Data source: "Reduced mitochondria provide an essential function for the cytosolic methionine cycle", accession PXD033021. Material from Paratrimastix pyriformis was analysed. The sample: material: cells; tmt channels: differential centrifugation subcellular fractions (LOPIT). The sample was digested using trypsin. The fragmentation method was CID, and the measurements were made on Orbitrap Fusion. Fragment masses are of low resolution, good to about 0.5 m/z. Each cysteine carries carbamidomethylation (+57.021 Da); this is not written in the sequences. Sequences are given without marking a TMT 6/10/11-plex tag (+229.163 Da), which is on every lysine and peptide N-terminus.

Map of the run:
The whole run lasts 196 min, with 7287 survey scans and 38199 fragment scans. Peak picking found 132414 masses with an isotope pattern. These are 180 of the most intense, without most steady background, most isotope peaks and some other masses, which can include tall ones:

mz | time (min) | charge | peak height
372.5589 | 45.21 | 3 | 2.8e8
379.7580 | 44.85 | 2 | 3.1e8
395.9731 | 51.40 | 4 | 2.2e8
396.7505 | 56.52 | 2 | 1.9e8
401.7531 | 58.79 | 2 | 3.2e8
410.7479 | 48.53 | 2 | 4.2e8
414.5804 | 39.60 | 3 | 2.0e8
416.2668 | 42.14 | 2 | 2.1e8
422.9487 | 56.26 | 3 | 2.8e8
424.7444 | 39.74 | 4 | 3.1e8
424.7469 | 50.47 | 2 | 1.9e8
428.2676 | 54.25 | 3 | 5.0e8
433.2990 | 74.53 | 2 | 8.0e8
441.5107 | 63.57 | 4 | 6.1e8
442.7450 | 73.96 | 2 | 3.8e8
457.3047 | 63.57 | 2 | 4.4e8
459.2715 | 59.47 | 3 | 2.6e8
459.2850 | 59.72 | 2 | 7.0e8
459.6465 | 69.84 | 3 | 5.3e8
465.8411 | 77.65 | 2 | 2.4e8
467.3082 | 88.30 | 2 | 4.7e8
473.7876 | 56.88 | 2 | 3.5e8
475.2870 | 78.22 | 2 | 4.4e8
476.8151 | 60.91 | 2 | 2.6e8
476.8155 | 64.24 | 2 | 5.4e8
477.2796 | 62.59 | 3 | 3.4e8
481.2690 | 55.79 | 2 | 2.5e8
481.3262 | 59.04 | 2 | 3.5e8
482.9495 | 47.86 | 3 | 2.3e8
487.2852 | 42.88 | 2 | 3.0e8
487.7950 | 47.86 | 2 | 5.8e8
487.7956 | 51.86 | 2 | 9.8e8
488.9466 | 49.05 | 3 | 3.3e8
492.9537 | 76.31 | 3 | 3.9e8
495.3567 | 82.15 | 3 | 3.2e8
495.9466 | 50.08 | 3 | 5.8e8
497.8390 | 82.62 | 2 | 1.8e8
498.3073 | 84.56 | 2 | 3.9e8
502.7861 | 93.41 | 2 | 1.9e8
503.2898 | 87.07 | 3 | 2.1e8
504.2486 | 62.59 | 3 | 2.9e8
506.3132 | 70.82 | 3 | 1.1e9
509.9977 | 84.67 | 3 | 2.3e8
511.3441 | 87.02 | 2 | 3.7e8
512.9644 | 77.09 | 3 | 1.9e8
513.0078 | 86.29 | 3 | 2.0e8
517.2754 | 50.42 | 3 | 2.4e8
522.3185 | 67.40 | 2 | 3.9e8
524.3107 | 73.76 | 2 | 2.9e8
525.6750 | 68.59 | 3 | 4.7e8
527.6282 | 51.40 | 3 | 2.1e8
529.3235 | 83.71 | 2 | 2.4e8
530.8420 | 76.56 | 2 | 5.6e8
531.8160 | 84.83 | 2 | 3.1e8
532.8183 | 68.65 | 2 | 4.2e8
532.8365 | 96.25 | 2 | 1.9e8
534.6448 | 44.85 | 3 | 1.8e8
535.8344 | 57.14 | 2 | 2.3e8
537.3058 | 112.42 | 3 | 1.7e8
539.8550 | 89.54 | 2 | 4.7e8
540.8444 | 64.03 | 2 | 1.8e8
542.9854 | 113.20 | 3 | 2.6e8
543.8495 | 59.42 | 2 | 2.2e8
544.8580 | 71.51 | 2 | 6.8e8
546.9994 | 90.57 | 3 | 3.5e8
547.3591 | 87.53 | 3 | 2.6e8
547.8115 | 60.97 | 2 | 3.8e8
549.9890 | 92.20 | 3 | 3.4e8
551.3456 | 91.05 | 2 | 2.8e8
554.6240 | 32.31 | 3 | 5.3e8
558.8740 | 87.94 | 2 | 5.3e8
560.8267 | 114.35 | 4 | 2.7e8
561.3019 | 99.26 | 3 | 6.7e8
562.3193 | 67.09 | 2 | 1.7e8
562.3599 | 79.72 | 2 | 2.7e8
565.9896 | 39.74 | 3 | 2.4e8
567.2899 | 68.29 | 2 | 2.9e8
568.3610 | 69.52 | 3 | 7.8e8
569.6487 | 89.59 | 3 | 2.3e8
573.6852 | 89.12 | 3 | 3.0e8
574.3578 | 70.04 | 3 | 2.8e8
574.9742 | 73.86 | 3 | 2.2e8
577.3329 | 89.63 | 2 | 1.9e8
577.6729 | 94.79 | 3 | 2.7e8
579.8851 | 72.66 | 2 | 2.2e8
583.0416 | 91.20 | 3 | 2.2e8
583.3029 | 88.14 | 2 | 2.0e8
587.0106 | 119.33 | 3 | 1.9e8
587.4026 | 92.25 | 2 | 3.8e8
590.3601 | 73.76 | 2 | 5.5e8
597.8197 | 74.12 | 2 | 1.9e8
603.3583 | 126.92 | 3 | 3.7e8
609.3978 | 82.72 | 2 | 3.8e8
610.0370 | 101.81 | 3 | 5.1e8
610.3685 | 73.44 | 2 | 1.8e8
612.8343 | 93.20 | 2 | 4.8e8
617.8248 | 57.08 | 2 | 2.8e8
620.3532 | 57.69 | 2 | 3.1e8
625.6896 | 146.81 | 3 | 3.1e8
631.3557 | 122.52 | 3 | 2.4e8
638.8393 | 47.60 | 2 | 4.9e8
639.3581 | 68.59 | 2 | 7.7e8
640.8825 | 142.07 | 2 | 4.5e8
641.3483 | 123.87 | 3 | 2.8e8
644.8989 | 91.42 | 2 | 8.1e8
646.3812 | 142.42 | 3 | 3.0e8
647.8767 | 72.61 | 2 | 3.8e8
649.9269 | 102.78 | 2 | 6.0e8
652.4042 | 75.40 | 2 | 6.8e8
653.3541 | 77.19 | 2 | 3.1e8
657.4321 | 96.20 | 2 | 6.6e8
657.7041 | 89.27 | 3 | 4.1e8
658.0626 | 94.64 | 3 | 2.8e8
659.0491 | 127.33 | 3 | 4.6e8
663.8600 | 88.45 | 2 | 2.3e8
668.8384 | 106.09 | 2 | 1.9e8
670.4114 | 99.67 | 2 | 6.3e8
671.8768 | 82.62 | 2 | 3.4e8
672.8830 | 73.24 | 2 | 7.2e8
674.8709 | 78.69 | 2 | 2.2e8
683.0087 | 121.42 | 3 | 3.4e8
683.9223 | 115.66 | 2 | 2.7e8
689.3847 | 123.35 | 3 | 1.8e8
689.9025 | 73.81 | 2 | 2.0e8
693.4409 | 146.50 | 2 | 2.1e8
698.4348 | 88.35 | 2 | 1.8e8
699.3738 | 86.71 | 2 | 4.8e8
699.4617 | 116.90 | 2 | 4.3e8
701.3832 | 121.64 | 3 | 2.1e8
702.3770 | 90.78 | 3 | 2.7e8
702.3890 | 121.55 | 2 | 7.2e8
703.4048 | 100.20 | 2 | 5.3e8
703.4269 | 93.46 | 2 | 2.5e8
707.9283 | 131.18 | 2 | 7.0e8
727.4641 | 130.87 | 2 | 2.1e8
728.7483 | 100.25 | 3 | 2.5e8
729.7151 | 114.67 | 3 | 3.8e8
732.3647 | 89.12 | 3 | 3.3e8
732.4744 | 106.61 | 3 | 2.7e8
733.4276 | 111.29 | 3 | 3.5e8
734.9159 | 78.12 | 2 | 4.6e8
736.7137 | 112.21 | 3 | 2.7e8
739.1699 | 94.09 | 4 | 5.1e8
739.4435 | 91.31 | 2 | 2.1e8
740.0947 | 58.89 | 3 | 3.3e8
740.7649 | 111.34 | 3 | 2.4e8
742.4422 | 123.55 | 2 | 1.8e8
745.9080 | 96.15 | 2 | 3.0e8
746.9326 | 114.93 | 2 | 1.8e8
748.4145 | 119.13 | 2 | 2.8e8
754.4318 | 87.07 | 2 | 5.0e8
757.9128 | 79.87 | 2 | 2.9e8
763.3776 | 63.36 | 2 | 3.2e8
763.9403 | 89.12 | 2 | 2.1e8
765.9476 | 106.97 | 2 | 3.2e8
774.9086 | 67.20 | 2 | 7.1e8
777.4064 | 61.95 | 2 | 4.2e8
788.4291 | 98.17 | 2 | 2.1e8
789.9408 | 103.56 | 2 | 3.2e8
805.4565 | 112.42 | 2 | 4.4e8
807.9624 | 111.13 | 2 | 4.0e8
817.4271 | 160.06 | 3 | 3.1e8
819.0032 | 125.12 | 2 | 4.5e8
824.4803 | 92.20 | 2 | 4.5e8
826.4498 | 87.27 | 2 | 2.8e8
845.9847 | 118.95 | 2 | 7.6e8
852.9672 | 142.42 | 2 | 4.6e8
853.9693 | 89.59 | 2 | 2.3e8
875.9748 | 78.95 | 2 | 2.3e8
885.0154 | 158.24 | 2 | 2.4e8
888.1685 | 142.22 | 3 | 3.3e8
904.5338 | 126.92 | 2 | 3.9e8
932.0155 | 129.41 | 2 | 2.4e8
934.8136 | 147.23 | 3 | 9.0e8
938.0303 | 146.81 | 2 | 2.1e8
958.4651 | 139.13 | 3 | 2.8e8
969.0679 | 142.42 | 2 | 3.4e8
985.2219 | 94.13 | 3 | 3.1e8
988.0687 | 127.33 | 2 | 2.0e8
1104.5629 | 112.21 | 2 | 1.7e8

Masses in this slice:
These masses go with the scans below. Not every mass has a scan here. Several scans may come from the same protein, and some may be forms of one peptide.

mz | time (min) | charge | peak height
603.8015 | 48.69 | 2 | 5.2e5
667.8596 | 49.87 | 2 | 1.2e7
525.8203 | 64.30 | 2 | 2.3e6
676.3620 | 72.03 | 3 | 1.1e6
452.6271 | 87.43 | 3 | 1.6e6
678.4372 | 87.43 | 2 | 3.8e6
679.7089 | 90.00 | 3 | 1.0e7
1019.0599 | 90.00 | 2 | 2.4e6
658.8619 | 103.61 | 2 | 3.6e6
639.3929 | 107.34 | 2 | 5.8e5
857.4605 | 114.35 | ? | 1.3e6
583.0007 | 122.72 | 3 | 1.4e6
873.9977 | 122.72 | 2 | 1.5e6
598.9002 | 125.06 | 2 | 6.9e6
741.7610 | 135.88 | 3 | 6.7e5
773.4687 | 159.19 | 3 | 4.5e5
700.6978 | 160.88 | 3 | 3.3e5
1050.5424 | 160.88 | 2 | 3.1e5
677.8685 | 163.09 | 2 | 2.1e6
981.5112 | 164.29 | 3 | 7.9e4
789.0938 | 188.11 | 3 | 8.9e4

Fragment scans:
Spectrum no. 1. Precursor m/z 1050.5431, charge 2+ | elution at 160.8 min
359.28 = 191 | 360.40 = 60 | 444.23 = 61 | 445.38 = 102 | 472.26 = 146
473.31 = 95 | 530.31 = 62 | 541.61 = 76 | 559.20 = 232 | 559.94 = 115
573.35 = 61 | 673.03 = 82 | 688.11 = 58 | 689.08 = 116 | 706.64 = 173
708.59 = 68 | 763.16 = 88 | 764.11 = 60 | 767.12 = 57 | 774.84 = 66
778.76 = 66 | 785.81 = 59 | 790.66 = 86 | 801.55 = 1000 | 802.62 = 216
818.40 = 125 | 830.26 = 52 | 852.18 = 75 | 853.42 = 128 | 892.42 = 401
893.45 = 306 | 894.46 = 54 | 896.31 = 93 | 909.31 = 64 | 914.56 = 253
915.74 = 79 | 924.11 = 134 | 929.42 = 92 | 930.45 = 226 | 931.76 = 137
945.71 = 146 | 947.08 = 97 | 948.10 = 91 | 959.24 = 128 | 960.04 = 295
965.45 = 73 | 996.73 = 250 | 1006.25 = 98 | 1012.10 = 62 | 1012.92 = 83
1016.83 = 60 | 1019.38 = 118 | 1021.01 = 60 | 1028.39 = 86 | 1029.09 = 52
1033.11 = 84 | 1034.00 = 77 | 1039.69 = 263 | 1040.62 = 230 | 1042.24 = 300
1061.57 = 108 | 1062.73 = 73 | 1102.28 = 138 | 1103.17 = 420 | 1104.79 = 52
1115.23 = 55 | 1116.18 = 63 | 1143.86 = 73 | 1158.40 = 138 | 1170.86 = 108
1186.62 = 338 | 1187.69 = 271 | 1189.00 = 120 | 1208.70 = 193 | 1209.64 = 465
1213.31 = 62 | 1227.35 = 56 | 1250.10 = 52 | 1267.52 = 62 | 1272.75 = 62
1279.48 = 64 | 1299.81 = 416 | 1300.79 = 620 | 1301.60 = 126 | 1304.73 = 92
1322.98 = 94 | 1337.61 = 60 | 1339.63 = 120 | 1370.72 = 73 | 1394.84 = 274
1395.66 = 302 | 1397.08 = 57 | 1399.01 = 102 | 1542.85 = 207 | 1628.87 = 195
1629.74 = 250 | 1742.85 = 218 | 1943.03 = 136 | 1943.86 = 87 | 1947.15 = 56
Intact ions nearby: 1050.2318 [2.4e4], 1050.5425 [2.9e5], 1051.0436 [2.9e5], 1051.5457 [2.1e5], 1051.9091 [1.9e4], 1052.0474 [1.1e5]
Peptide call: EISFGEFFLPQNWTR (0.99)
Protein: Integral membrane protein (PAPYR_6334, A0ABQ8UFL1)
What each peak is: 359.28 [b1], 360.40 [b1 isotope], 445.38 [y3-NH3], 472.26 [b2], 559.20 [b3 or y4-NH3], 689.08 [y11-H2O^2], 706.64 [b4], 801.55 [y6], 802.62 [y6 isotope], 892.42 [b6], 914.56 [y7], 915.74 [y7 isotope], 1039.69 [b7], 1061.57 [y8], 1062.73 [y8 isotope], 1186.62 [b8], 1187.69 [b8 isotope], 1208.70 [y9], 1299.81 [b9], 1337.61 [y10], 1394.84 [y11], 1628.87 [y13]

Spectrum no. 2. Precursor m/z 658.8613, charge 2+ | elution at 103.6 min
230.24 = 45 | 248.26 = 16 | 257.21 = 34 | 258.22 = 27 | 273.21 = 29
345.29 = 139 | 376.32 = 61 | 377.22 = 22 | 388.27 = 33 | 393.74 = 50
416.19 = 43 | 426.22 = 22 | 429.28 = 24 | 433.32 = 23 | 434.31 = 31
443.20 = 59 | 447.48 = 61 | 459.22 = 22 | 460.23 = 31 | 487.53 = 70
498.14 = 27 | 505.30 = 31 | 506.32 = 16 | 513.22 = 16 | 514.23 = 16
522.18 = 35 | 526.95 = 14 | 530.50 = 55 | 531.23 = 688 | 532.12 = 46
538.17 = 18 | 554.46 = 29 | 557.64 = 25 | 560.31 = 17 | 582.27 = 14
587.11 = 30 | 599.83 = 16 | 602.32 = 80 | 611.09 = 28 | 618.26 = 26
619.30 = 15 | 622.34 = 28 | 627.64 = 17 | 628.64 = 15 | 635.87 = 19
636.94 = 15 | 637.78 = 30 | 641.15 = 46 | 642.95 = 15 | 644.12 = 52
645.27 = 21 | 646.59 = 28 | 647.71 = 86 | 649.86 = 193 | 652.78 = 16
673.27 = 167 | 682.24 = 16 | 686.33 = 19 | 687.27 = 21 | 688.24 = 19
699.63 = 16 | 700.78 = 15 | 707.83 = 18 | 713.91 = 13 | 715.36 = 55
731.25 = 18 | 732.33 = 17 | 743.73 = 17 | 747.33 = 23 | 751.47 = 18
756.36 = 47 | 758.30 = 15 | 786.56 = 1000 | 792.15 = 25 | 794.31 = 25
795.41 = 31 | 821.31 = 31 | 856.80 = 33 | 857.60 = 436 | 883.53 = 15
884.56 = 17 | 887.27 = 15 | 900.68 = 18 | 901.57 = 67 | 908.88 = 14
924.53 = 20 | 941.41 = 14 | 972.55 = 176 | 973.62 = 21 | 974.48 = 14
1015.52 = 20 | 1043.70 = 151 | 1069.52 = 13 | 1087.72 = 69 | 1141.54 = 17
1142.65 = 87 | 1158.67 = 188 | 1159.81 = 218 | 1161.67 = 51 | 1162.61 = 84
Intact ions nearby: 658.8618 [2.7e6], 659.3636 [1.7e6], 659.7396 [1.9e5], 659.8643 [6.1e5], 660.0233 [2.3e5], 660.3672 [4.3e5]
Peptide call: DADAALAWVR (0.99)
Protein: Serine protease (PAPYR_8003, A0ABQ8UD34)
What each peak is: 257.21 [y2-NH3], 345.29 [b1], 388.27 [a2], 416.19 [b2], 460.23 [y3], 531.23 [b3 or y4], 602.32 [b4], 649.86 [parent-H2O^2], 673.27 [b5], 715.36 [y6], 786.56 [y7], 857.60 [b7], 901.57 [y8], 972.55 [y9], 973.62 [y9 isotope], 1043.70 [b8], 1142.65 [b9]

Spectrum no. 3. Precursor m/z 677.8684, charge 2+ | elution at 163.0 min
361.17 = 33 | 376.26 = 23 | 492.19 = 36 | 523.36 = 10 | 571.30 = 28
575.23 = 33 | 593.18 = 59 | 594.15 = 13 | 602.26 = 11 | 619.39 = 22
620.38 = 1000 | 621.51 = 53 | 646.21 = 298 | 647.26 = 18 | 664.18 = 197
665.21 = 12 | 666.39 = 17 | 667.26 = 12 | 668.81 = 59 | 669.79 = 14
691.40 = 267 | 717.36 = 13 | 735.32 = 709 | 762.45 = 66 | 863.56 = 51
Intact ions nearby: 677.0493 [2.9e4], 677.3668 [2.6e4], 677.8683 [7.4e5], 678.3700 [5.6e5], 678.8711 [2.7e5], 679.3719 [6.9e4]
Peptide call: no confident match

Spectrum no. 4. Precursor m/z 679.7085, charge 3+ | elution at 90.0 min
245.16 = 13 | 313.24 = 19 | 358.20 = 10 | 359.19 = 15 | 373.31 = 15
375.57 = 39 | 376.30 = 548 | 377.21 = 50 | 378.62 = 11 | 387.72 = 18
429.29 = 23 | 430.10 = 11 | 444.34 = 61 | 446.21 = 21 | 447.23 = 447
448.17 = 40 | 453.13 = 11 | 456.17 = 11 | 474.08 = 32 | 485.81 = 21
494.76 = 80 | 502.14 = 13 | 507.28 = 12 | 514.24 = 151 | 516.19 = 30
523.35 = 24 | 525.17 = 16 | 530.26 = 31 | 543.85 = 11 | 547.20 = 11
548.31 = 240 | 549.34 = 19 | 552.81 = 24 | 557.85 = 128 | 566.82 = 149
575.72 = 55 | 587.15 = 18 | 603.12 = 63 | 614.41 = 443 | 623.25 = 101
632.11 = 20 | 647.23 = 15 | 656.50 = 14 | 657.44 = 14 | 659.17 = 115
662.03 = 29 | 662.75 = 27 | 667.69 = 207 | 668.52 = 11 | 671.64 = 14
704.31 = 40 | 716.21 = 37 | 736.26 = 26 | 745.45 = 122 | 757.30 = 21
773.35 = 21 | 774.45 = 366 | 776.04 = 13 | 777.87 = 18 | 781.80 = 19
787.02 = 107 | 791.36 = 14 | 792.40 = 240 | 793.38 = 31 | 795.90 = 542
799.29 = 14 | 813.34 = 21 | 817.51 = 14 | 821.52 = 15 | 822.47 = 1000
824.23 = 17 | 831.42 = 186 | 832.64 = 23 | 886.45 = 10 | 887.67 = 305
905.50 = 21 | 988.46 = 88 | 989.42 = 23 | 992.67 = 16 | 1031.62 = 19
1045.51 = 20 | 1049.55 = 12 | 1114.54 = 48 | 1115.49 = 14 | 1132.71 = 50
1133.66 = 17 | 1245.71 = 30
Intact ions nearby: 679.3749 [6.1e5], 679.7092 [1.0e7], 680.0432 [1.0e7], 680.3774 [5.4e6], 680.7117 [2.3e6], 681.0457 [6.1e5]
Peptide call: ETNTVITGSLDETAK (0.99)
Protein: WD repeat protein 61 (PAPYR_2648, A0ABQ8UQR9)
What each peak is: 376.30 [y1], 377.21 [y1 isotope], 429.29 [y2-H2O], 447.23 [y2], 448.17 [y2 isotope], 485.81 [b7-H2O^2], 494.76 [b7^2], 514.24 [b8-H2O^2], 523.35 [b8^2], 530.26 [y3-H2O], 548.31 [y3], 549.34 [y3 isotope], 557.85 [b9-H2O^2], 566.82 [b9^2 or y9-H2O^2], 575.72 [y9^2], 614.41 [b10-H2O^2], 623.25 [b10^2 or y10-H2O^2], 745.45 [b12^2], 757.30 [b5-NH3], 774.45 [b5], 787.02 [b13-H2O^2], 792.40 [y5], 793.38 [y5 isotope], 795.90 [b13^2], 822.47 [b14-H2O^2], 887.67 [b6], 905.50 [y6], 988.46 [b7], 989.42 [b7 isotope], 1045.51 [b8], 1114.54 [b9-H2O], 1115.49 [b9-H2O isotope], 1132.71 [b9], 1133.66 [b9 isotope], 1245.71 [b10]

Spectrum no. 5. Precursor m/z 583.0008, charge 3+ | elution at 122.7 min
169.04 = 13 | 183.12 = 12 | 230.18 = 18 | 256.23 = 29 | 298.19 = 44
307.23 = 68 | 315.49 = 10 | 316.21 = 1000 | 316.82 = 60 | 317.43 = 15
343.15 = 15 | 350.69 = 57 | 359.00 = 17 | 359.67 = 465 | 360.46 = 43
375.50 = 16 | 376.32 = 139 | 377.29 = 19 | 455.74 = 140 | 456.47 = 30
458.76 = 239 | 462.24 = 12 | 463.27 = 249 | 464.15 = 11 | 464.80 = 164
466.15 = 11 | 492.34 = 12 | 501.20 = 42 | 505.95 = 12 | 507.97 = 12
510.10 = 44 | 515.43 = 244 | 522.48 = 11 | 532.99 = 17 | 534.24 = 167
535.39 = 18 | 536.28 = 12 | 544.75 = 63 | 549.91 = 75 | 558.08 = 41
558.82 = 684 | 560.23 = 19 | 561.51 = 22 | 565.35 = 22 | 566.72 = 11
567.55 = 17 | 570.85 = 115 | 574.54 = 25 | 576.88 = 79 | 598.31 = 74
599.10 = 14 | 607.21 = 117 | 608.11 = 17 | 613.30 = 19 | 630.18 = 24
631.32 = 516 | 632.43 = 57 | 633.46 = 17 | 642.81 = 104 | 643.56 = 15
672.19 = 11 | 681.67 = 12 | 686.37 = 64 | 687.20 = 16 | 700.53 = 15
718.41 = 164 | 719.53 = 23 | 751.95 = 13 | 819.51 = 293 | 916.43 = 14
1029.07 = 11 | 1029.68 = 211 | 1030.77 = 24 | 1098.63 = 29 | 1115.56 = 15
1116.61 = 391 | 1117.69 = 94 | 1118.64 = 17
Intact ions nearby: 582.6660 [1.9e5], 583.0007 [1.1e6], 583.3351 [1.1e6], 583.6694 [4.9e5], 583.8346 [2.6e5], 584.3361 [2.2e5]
Peptide call: MFVPDPLSPASK (0.99)
Protein: Uncharacterized protein (PAPYR_8241, A0ABQ8UB27)
What each peak is: 316.21 [y4^2], 359.67 [y5^2], 376.32 [y1], 377.29 [y1 isotope], 455.74 [y7-H2O^2], 458.76 [b6^2], 463.27 [y2], 464.15 [y2 isotope], 464.80 [y7^2], 515.43 [b7^2], 534.24 [y3], 535.39 [y3 isotope], 549.91 [b8-H2O^2], 558.82 [b8^2], 570.85 [y9^2], 598.31 [b9-H2O^2], 607.21 [b3 or b9^2], 631.32 [y4], 632.43 [y4 isotope], 642.81 [b10^2], 718.41 [y5], 719.53 [y5 isotope], 819.51 [b5], 1029.68 [b7], 1030.77 [b7 isotope], 1098.63 [b8-H2O], 1116.61 [b8], 1117.69 [b8 isotope]

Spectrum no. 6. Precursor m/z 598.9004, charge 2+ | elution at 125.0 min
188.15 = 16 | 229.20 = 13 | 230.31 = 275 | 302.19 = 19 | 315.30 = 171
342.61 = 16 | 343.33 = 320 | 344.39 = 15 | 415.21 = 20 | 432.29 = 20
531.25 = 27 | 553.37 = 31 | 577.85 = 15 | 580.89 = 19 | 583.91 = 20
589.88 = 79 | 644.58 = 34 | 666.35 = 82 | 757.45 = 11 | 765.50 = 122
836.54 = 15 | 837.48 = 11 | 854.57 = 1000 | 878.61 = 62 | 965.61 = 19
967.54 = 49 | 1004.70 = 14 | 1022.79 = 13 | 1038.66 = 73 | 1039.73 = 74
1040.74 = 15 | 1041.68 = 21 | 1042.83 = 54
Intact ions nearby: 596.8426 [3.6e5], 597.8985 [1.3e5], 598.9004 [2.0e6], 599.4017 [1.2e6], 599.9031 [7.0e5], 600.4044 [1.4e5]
Peptide call: LPLLVISGR (0.99)
Protein: Serine protease (PAPYR_8003, A0ABQ8UD34)
What each peak is: 315.30 [a1], 343.33 [b1], 531.25 [y5], 553.37 [b3], 589.88 [parent-H2O^2], 644.58 [y6], 666.35 [b4], 765.50 [b5], 836.54 [y8-H2O], 854.57 [y8], 878.61 [b6], 965.61 [b7], 1004.70 [b8-H2O]

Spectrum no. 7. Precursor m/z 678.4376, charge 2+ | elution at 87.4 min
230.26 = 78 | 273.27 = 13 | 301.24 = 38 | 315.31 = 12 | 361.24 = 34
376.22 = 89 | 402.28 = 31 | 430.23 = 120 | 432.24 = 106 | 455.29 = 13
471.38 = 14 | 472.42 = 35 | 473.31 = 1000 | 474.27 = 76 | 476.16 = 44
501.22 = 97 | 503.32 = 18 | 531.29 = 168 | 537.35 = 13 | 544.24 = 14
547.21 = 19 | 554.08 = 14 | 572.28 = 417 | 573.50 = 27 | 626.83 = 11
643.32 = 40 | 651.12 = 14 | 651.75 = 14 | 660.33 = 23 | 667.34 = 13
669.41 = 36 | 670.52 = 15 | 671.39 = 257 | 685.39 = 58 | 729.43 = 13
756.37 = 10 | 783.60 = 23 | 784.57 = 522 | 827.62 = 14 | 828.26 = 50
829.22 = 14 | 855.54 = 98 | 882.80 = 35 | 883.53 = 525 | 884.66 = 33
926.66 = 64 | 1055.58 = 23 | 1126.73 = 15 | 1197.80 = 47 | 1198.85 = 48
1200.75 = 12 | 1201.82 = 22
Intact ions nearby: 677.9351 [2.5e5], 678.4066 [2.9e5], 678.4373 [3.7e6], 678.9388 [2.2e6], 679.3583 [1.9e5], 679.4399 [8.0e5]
Peptide call: AEAAVLVPK (0.99)
Protein: Serine protease (PAPYR_8003, A0ABQ8UD34)
What each peak is: 301.24 [b1], 376.22 [y1], 402.28 [a2], 430.23 [b2], 473.31 [y2 or a3], 501.22 [b3], 572.28 [b4 or y3], 643.32 [a5], 669.41 [parent-H2O^2], 671.39 [b5], 685.39 [y4], 784.57 [y5], 855.54 [y6], 883.53 [b7], 884.66 [b7 isotope], 926.66 [y7], 1055.58 [y8]

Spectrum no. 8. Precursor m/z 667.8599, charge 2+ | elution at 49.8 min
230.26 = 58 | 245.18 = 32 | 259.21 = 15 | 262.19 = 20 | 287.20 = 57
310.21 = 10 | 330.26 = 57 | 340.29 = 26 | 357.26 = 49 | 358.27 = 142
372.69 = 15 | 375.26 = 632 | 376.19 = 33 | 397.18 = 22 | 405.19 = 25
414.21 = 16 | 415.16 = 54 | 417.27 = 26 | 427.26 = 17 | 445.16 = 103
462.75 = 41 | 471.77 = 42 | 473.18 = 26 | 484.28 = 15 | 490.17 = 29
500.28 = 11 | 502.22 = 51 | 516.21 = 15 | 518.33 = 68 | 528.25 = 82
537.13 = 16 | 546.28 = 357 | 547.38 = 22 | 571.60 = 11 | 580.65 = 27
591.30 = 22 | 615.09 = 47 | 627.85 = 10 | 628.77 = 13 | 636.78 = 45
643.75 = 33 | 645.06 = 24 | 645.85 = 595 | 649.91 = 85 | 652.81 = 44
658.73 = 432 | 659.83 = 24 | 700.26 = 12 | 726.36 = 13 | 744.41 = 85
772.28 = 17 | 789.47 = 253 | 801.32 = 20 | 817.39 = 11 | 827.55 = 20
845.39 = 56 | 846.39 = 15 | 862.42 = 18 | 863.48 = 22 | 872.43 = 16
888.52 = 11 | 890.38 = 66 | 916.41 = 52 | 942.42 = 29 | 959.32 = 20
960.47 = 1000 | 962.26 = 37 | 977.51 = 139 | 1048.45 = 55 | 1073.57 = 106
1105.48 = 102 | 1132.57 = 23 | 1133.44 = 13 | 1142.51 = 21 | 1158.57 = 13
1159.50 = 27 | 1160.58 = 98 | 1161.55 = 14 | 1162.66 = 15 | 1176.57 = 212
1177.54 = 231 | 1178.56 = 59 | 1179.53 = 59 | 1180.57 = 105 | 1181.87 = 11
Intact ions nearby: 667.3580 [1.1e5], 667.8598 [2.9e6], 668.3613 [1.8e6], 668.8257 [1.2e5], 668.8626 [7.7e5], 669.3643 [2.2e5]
Peptide call: GASTPTTDLSR (0.99)
Protein: Uncharacterized protein (PAPYR_8241, A0ABQ8UB27)
What each peak is: 245.18 [y2-NH3], 262.19 [y2], 287.20 [b1], 330.26 [a2], 340.29 [b2-H2O], 357.26 [y3-H2O], 358.27 [b2], 375.26 [y3], 376.19 [y3 isotope], 417.27 [a3], 445.16 [b3], 473.18 [y4-NH3], 490.17 [y4], 518.33 [a4], 528.25 [b4-H2O], 546.28 [b4], 547.38 [b4 isotope], 591.30 [y5], 658.73 [parent-H2O^2], 744.41 [b6], 789.47 [y7], 845.39 [b7], 846.39 [b7 isotope], 890.38 [y8], 942.42 [b8-H2O], 960.47 [b8], 977.51 [y9], 1048.45 [y10], 1073.57 [b9], 1132.57 [a10], 1142.51 [b10-H2O], 1160.58 [b10], 1161.55 [b10 isotope]

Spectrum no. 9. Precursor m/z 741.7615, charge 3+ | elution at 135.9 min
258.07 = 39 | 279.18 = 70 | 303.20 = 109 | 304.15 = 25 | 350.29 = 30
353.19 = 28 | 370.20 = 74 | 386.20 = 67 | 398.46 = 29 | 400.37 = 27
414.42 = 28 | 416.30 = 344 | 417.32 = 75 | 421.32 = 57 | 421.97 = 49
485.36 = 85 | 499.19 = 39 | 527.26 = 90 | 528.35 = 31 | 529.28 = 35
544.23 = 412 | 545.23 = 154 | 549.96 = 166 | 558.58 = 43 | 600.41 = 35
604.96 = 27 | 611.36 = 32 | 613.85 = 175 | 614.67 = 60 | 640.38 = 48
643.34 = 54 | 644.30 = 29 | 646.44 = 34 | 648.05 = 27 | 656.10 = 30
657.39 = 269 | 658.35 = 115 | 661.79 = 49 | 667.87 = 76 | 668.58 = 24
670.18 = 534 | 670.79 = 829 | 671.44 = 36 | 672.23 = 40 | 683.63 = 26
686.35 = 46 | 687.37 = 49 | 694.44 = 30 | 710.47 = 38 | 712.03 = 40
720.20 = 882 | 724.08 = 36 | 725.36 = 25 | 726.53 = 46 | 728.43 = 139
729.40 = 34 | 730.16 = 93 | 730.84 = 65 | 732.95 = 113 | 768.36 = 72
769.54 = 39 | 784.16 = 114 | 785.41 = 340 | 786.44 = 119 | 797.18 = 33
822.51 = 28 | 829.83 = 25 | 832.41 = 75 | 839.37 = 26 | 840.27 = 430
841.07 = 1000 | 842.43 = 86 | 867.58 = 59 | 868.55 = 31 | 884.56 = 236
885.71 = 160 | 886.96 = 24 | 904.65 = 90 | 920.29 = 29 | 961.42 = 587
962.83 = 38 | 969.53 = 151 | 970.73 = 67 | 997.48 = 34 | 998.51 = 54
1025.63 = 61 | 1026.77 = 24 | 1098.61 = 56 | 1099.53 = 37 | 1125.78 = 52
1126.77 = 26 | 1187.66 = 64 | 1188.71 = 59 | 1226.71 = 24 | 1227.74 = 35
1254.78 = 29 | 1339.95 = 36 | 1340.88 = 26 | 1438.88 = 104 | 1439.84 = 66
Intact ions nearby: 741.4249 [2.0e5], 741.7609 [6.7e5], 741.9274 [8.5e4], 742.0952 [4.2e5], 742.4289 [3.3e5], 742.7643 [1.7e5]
Peptide call: GLEAQLQEQLVQLQLQR (0.99)
Protein: Uncharacterized protein (PAPYR_5087, A0ABQ8UKT0)
What each peak is: 303.20 [y2], 400.37 [b2], 416.30 [y3], 417.32 [y3 isotope], 485.36 [b7^2], 527.26 [y4-NH3], 528.35 [y4-NH3 isotope], 529.28 [b3], 544.23 [y4], 545.23 [y4 isotope], 549.96 [b8^2], 600.41 [b4], 613.85 [b9^2], 640.38 [y5-NH3], 657.39 [y5], 658.35 [y5 isotope], 670.79 [b10^2], 720.20 [b11^2], 728.43 [b5], 729.40 [b5 isotope], 784.16 [b12^2], 785.41 [y6], 786.44 [y6 isotope], 840.27 [b13^2], 884.56 [y7], 885.71 [y7 isotope], 904.65 [b14^2], 961.42 [b15^2], 969.53 [b7], 970.73 [b7 isotope], 1098.61 [b8], 1099.53 [b8 isotope], 1125.78 [y9], 1126.77 [y9 isotope], 1226.71 [b9], 1254.78 [y10], 1438.88 [b11], 1439.84 [b11 isotope]

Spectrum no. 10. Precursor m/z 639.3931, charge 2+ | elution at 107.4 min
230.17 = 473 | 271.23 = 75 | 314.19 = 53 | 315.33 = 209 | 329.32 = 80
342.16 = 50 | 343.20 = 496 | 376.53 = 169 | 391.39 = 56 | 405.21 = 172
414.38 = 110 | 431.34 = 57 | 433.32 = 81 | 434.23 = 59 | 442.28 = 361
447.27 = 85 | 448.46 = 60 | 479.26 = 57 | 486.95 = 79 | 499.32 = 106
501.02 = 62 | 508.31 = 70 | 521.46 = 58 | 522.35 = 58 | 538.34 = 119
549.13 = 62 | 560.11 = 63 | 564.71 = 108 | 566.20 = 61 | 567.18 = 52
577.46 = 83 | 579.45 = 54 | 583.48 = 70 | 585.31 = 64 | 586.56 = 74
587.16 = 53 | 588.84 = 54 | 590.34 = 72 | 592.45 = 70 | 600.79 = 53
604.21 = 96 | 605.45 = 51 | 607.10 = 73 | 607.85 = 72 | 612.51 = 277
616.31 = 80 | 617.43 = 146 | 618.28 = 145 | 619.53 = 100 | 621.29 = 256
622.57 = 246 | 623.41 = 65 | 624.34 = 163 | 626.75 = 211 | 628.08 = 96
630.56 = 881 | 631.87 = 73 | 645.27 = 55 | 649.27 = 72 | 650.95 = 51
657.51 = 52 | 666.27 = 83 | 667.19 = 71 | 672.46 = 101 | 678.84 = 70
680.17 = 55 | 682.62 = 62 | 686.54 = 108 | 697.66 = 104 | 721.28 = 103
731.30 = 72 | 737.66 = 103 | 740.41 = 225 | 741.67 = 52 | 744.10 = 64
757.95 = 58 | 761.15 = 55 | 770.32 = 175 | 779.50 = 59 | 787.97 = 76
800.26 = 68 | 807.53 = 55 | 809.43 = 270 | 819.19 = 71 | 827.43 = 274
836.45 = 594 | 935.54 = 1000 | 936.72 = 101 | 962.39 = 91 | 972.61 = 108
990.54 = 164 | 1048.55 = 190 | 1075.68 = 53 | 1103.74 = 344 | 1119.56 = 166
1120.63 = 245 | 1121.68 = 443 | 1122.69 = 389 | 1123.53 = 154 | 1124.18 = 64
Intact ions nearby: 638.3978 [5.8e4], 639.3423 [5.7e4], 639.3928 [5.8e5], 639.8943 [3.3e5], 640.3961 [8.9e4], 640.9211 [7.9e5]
Peptide call: IVGLQSYLR (0.99)
Protein: Zinc finger protein (PAPYR_2714, A0ABQ8UU35)
What each peak is: 271.23 [y2-NH3], 315.33 [a1], 343.20 [b1], 414.38 [a2], 442.28 [b2], 499.32 [b3], 538.34 [y4], 612.51 [b4], 630.56 [parent-H2O^2], 649.27 [y5-NH3], 666.27 [y5], 740.41 [b5], 779.50 [y6], 809.43 [b6-H2O], 827.43 [b6], 836.45 [y7], 935.54 [y8], 936.72 [y8 isotope], 972.61 [b7-H2O], 990.54 [b7], 1075.68 [a8], 1103.74 [b8]

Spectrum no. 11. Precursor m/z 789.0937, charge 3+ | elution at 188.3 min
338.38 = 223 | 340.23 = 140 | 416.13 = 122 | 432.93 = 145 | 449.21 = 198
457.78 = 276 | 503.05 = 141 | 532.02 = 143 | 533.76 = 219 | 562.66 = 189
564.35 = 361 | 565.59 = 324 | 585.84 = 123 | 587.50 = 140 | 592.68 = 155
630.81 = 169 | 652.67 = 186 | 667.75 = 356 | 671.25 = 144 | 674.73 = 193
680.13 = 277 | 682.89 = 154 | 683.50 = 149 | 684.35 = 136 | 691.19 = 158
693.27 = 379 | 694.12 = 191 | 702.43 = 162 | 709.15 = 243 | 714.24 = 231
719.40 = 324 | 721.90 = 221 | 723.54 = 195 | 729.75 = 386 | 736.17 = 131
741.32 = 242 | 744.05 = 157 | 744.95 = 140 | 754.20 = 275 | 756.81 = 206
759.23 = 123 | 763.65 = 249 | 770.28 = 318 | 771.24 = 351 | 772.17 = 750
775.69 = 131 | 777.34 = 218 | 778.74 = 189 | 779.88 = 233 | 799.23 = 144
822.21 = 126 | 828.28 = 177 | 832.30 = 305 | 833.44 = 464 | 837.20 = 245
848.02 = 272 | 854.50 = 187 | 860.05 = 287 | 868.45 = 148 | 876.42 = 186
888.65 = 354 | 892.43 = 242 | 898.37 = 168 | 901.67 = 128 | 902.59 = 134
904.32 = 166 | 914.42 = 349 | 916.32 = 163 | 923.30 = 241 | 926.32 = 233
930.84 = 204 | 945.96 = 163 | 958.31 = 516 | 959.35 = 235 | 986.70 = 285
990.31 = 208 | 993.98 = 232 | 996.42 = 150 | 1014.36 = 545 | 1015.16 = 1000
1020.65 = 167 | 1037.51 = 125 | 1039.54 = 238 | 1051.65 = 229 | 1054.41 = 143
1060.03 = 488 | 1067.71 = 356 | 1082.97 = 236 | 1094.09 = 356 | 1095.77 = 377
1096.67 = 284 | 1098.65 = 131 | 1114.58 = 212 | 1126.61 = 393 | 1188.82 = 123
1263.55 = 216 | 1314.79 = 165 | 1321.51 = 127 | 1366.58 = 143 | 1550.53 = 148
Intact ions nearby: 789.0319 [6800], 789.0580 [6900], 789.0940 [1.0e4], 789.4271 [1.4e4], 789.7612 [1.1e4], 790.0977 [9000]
Peptide call: QQTVLDLVGQMTEELLYR (0.90)
Protein: A-factor-processing enzyme (PAPYR_3799, A0ABQ8ULK8)
What each peak is: 564.35 [y4], 693.27 [y5], 694.12 [y5 isotope], 721.90 [b11^2], 772.17 [b12^2], 799.23 [b5], 822.21 [y6], 837.20 [b13^2], 901.67 [b14^2], 914.42 [b6], 923.30 [y7], 958.31 [b15^2], 1014.36 [b16^2], 1054.41 [y8], 1095.77 [b17^2], 1126.61 [b8]

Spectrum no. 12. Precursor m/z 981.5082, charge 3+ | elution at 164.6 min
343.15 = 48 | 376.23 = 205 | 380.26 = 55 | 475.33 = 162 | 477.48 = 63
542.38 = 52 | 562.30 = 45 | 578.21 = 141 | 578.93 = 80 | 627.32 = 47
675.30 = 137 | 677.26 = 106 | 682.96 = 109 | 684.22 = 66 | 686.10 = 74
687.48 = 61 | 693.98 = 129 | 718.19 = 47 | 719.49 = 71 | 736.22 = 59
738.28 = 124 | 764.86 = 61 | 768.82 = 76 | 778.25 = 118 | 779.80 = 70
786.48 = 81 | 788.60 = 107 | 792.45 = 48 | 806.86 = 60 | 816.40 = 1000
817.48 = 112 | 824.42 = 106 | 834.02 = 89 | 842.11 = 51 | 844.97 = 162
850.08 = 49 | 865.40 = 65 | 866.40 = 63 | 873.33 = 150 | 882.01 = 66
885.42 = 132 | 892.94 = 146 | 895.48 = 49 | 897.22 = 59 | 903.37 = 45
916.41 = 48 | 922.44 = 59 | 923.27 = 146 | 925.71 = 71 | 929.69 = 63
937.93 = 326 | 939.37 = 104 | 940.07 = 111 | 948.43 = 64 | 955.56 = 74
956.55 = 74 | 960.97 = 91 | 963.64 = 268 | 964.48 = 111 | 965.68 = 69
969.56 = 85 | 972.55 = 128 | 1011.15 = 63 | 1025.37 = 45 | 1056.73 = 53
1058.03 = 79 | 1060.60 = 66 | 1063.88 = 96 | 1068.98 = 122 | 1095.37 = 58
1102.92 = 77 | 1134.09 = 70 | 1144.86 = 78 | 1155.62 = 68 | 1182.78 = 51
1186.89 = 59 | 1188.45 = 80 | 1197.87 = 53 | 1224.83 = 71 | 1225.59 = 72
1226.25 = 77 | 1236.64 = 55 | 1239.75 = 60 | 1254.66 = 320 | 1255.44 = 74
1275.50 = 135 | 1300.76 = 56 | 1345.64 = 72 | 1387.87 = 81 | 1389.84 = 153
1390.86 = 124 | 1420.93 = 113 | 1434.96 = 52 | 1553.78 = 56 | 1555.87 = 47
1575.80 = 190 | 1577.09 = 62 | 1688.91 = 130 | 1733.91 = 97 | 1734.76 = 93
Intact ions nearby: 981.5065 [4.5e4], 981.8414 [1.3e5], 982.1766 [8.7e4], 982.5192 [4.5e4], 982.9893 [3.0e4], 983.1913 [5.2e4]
Peptide call: ISESAVPLESFWLGEEDFN[Deamidated]SVK (0.95)
Protein: Uncharacterized protein (PAPYR_8241, A0ABQ8UB27)
What each peak is: 376.23 [y1], 475.33 [y2], 562.30 [y3], 677.26 [y4], 788.60 [b12^2], 816.40 [b6], 817.48 [b6 isotope], 824.42 [y5], 844.97 [b13^2], 873.33 [b14^2], 895.48 [b7-H2O], 922.44 [y6-NH3], 937.93 [b15^2], 939.37 [y6], 1063.88 [y16^2], 1155.62 [b9], 1236.64 [y9-H2O], 1254.66 [y9], 1300.76 [y21^2], 1389.84 [b11], 1390.86 [b11 isotope], 1553.78 [y11], 1575.80 [b12], 1688.91 [b13]

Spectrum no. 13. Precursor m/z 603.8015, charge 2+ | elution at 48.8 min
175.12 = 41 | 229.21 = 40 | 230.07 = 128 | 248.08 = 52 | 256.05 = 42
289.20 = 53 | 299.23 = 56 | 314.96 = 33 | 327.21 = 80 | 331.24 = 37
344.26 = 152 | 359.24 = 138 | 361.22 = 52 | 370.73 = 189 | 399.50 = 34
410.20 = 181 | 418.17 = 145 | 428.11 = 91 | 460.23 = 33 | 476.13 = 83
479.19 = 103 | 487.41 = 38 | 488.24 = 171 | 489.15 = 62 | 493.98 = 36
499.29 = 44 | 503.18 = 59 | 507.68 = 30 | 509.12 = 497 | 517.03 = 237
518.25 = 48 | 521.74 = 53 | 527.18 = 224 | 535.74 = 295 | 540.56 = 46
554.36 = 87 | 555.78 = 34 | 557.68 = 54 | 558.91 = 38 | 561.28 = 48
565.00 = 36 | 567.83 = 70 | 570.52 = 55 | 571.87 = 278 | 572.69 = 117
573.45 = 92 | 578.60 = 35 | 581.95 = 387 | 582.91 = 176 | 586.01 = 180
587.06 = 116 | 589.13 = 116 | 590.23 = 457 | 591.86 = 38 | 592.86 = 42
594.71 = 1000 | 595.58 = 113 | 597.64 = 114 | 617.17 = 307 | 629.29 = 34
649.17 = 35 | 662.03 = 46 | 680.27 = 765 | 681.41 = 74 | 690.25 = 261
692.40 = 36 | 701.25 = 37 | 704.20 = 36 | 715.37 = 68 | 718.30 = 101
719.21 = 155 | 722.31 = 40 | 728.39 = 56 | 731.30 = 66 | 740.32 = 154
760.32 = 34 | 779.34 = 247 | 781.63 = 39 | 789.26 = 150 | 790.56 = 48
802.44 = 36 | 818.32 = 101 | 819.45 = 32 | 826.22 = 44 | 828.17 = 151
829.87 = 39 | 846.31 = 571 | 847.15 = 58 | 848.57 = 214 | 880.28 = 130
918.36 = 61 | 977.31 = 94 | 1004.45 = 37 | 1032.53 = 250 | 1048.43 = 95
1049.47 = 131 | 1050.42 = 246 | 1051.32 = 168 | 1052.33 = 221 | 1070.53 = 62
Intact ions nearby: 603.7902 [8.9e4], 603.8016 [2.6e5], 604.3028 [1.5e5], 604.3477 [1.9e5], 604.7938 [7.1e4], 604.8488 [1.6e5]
Peptide call: EEETQWR (0.99)
Protein: Zinc finger protein (PAPYR_2714, A0ABQ8UU35)
What each peak is: 175.12 [y1], 331.24 [a1], 359.24 [b1], 361.22 [y2], 460.23 [a2], 488.24 [b2], 589.13 [a3], 590.23 [y4], 594.71 [parent-H2O^2], 617.17 [b3], 718.30 [b4], 719.21 [y5], 846.31 [b5], 847.15 [b5 isotope], 848.57 [y6], 1032.53 [b6]

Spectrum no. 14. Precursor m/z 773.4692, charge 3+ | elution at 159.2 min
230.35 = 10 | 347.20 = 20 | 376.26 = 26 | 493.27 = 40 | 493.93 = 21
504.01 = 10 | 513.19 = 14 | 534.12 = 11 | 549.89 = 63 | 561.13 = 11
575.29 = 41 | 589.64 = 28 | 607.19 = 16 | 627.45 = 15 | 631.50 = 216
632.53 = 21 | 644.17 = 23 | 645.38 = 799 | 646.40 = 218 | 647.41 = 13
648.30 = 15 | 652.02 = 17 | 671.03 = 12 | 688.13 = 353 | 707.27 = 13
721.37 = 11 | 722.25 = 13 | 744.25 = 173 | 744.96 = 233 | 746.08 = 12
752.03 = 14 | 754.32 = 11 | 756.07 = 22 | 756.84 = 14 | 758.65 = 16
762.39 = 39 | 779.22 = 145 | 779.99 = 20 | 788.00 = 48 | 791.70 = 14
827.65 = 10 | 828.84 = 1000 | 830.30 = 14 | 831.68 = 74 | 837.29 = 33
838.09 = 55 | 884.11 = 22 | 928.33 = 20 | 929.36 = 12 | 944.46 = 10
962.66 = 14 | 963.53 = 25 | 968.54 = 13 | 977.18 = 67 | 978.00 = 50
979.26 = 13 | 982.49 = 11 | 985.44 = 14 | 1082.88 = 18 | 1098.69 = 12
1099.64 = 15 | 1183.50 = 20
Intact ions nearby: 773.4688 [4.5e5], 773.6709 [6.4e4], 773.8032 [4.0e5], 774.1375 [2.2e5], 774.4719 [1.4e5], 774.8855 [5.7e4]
Peptide call: FVVPQNALYLLSVPTAK (0.99)
Protein: A-factor-processing enzyme (PAPYR_3799, A0ABQ8ULK8)
What each peak is: 376.26 [y1], 549.89 [b8^2], 575.29 [b3], 631.50 [b9^2], 645.38 [y4], 646.40 [y4 isotope], 688.13 [b10^2], 744.25 [y5 or b11^2], 779.22 [b12-H2O^2], 788.00 [b12^2], 828.84 [b13-H2O^2], 831.68 [y6]

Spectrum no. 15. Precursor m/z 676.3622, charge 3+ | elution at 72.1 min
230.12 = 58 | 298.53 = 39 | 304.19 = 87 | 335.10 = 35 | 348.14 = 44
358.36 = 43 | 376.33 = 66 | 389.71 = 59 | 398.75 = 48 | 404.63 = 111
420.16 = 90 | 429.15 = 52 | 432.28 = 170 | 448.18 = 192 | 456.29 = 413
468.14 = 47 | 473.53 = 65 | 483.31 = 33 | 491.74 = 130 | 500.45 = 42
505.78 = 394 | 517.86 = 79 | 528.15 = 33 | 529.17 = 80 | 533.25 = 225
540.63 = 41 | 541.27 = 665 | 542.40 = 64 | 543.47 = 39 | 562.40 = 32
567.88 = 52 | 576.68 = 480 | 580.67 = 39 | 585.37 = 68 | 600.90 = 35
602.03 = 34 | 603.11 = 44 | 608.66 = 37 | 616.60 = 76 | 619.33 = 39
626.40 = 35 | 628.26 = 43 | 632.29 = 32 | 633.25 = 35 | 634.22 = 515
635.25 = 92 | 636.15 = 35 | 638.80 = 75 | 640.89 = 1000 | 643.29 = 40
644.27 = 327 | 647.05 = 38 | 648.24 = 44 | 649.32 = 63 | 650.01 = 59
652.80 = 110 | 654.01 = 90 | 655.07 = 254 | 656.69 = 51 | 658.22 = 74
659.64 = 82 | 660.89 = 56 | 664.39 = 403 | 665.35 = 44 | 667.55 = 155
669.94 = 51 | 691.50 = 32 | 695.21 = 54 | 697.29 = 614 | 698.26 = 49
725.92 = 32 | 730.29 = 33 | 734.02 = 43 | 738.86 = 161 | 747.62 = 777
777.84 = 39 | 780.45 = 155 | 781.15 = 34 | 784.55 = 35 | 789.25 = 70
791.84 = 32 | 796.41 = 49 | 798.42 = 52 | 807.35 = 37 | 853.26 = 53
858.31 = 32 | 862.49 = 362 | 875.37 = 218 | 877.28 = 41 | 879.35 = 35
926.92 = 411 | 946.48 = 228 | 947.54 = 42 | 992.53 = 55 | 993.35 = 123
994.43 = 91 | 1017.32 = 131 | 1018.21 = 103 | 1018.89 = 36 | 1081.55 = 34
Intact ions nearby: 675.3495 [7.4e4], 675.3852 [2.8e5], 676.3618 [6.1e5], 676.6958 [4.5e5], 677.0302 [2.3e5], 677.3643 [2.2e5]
Peptide call: THQVTDVAAQLTTQER (0.99)
Protein: Uncharacterized protein (PAPYR_5087, A0ABQ8UKT0)
What each peak is: 304.19 [y2], 432.28 [y3], 456.29 [b6^2], 468.14 [b2], 505.78 [b7^2], 533.25 [y4], 541.27 [b8^2], 576.68 [b9^2], 634.22 [y5], 635.25 [y5 isotope], 640.89 [b10^2], 697.29 [b11^2], 738.86 [b12-H2O^2], 747.62 [y6 or b12^2], 780.45 [y14^2], 796.41 [b5], 862.49 [b14^2], 875.37 [y7], 926.92 [b15^2], 946.48 [y8], 947.54 [y8 isotope], 1017.32 [y9], 1018.21 [y9 isotope], 1081.55 [b8]

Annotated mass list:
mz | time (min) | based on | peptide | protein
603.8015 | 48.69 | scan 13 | EEETQWR | Zinc finger protein (A0ABQ8UU35)
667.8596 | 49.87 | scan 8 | GASTPTTDLSR | Uncharacterized protein (A0ABQ8UB27)
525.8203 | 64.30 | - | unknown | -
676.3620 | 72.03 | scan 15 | THQVTDVAAQLTTQER | Uncharacterized protein (A0ABQ8UKT0)
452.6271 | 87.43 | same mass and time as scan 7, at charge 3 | AEAAVLVPK | Serine protease (A0ABQ8UD34)
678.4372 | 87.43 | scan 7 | AEAAVLVPK | Serine protease (A0ABQ8UD34)
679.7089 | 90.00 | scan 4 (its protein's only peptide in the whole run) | ETNTVITGSLDETAK | WD repeat protein 61 (A0ABQ8UQR9) (rests on one peptide)
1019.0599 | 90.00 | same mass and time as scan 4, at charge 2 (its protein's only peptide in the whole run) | ETNTVITGSLDETAK | WD repeat protein 61 (A0ABQ8UQR9) (rests on one peptide)
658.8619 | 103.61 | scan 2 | DADAALAWVR | Serine protease (A0ABQ8UD34)
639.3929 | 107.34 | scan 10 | IVGLQSYLR | Zinc finger protein (A0ABQ8UU35)
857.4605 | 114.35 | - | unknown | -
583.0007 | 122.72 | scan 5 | MFVPDPLSPASK | Uncharacterized protein (A0ABQ8UB27)
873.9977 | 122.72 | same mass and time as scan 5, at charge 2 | MFVPDPLSPASK | Uncharacterized protein (A0ABQ8UB27)
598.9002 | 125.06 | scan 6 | LPLLVISGR | Serine protease (A0ABQ8UD34)
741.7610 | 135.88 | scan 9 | GLEAQLQEQLVQLQLQR | Uncharacterized protein (A0ABQ8UKT0)
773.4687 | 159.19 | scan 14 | FVVPQNALYLLSVPTAK | A-factor-processing enzyme (A0ABQ8ULK8)
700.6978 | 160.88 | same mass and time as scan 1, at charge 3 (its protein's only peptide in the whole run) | EISFGEFFLPQNWTR | Integral membrane protein (A0ABQ8UFL1) (rests on one peptide)
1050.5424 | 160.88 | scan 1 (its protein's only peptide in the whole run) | EISFGEFFLPQNWTR | Integral membrane protein (A0ABQ8UFL1) (rests on one peptide)
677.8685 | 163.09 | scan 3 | unknown | -
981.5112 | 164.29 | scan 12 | ISESAVPLESFWLGEEDFN[Deamidated]SVK | Uncharacterized protein (A0ABQ8UB27)
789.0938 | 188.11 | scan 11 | QQTVLDLVGQMTEELLYR | A-factor-processing enzyme (A0ABQ8ULK8)

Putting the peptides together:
- Scans 2, 6 and 7: 3 peptides of Serine protease (PAPYR_8003, A0ABQ8UD34). These scans cover residues 129-138, 185-193 and 217-225 of its 290 residues.
- Scans 5, 8 and 12: 3 peptides of Uncharacterized protein (PAPYR_8241, A0ABQ8UB27). These scans cover residues 42-53, 59-80 and 348-358 of its 389 residues.
- Scans 9 and 15: 2 peptides of Uncharacterized protein (PAPYR_5087, A0ABQ8UKT0). These scans cover residues 520-535 and 858-874 of its 981 residues.
- Scans 10 and 13: 2 peptides of Zinc finger protein (PAPYR_2714, A0ABQ8UU35). These scans cover residues 128-136 and 356-362 of its 716 residues.
- Scans 11 and 14: 2 peptides of A-factor-processing enzyme (PAPYR_3799, A0ABQ8ULK8). These scans cover residues 588-604 and 1134-1151 of its 1407 residues.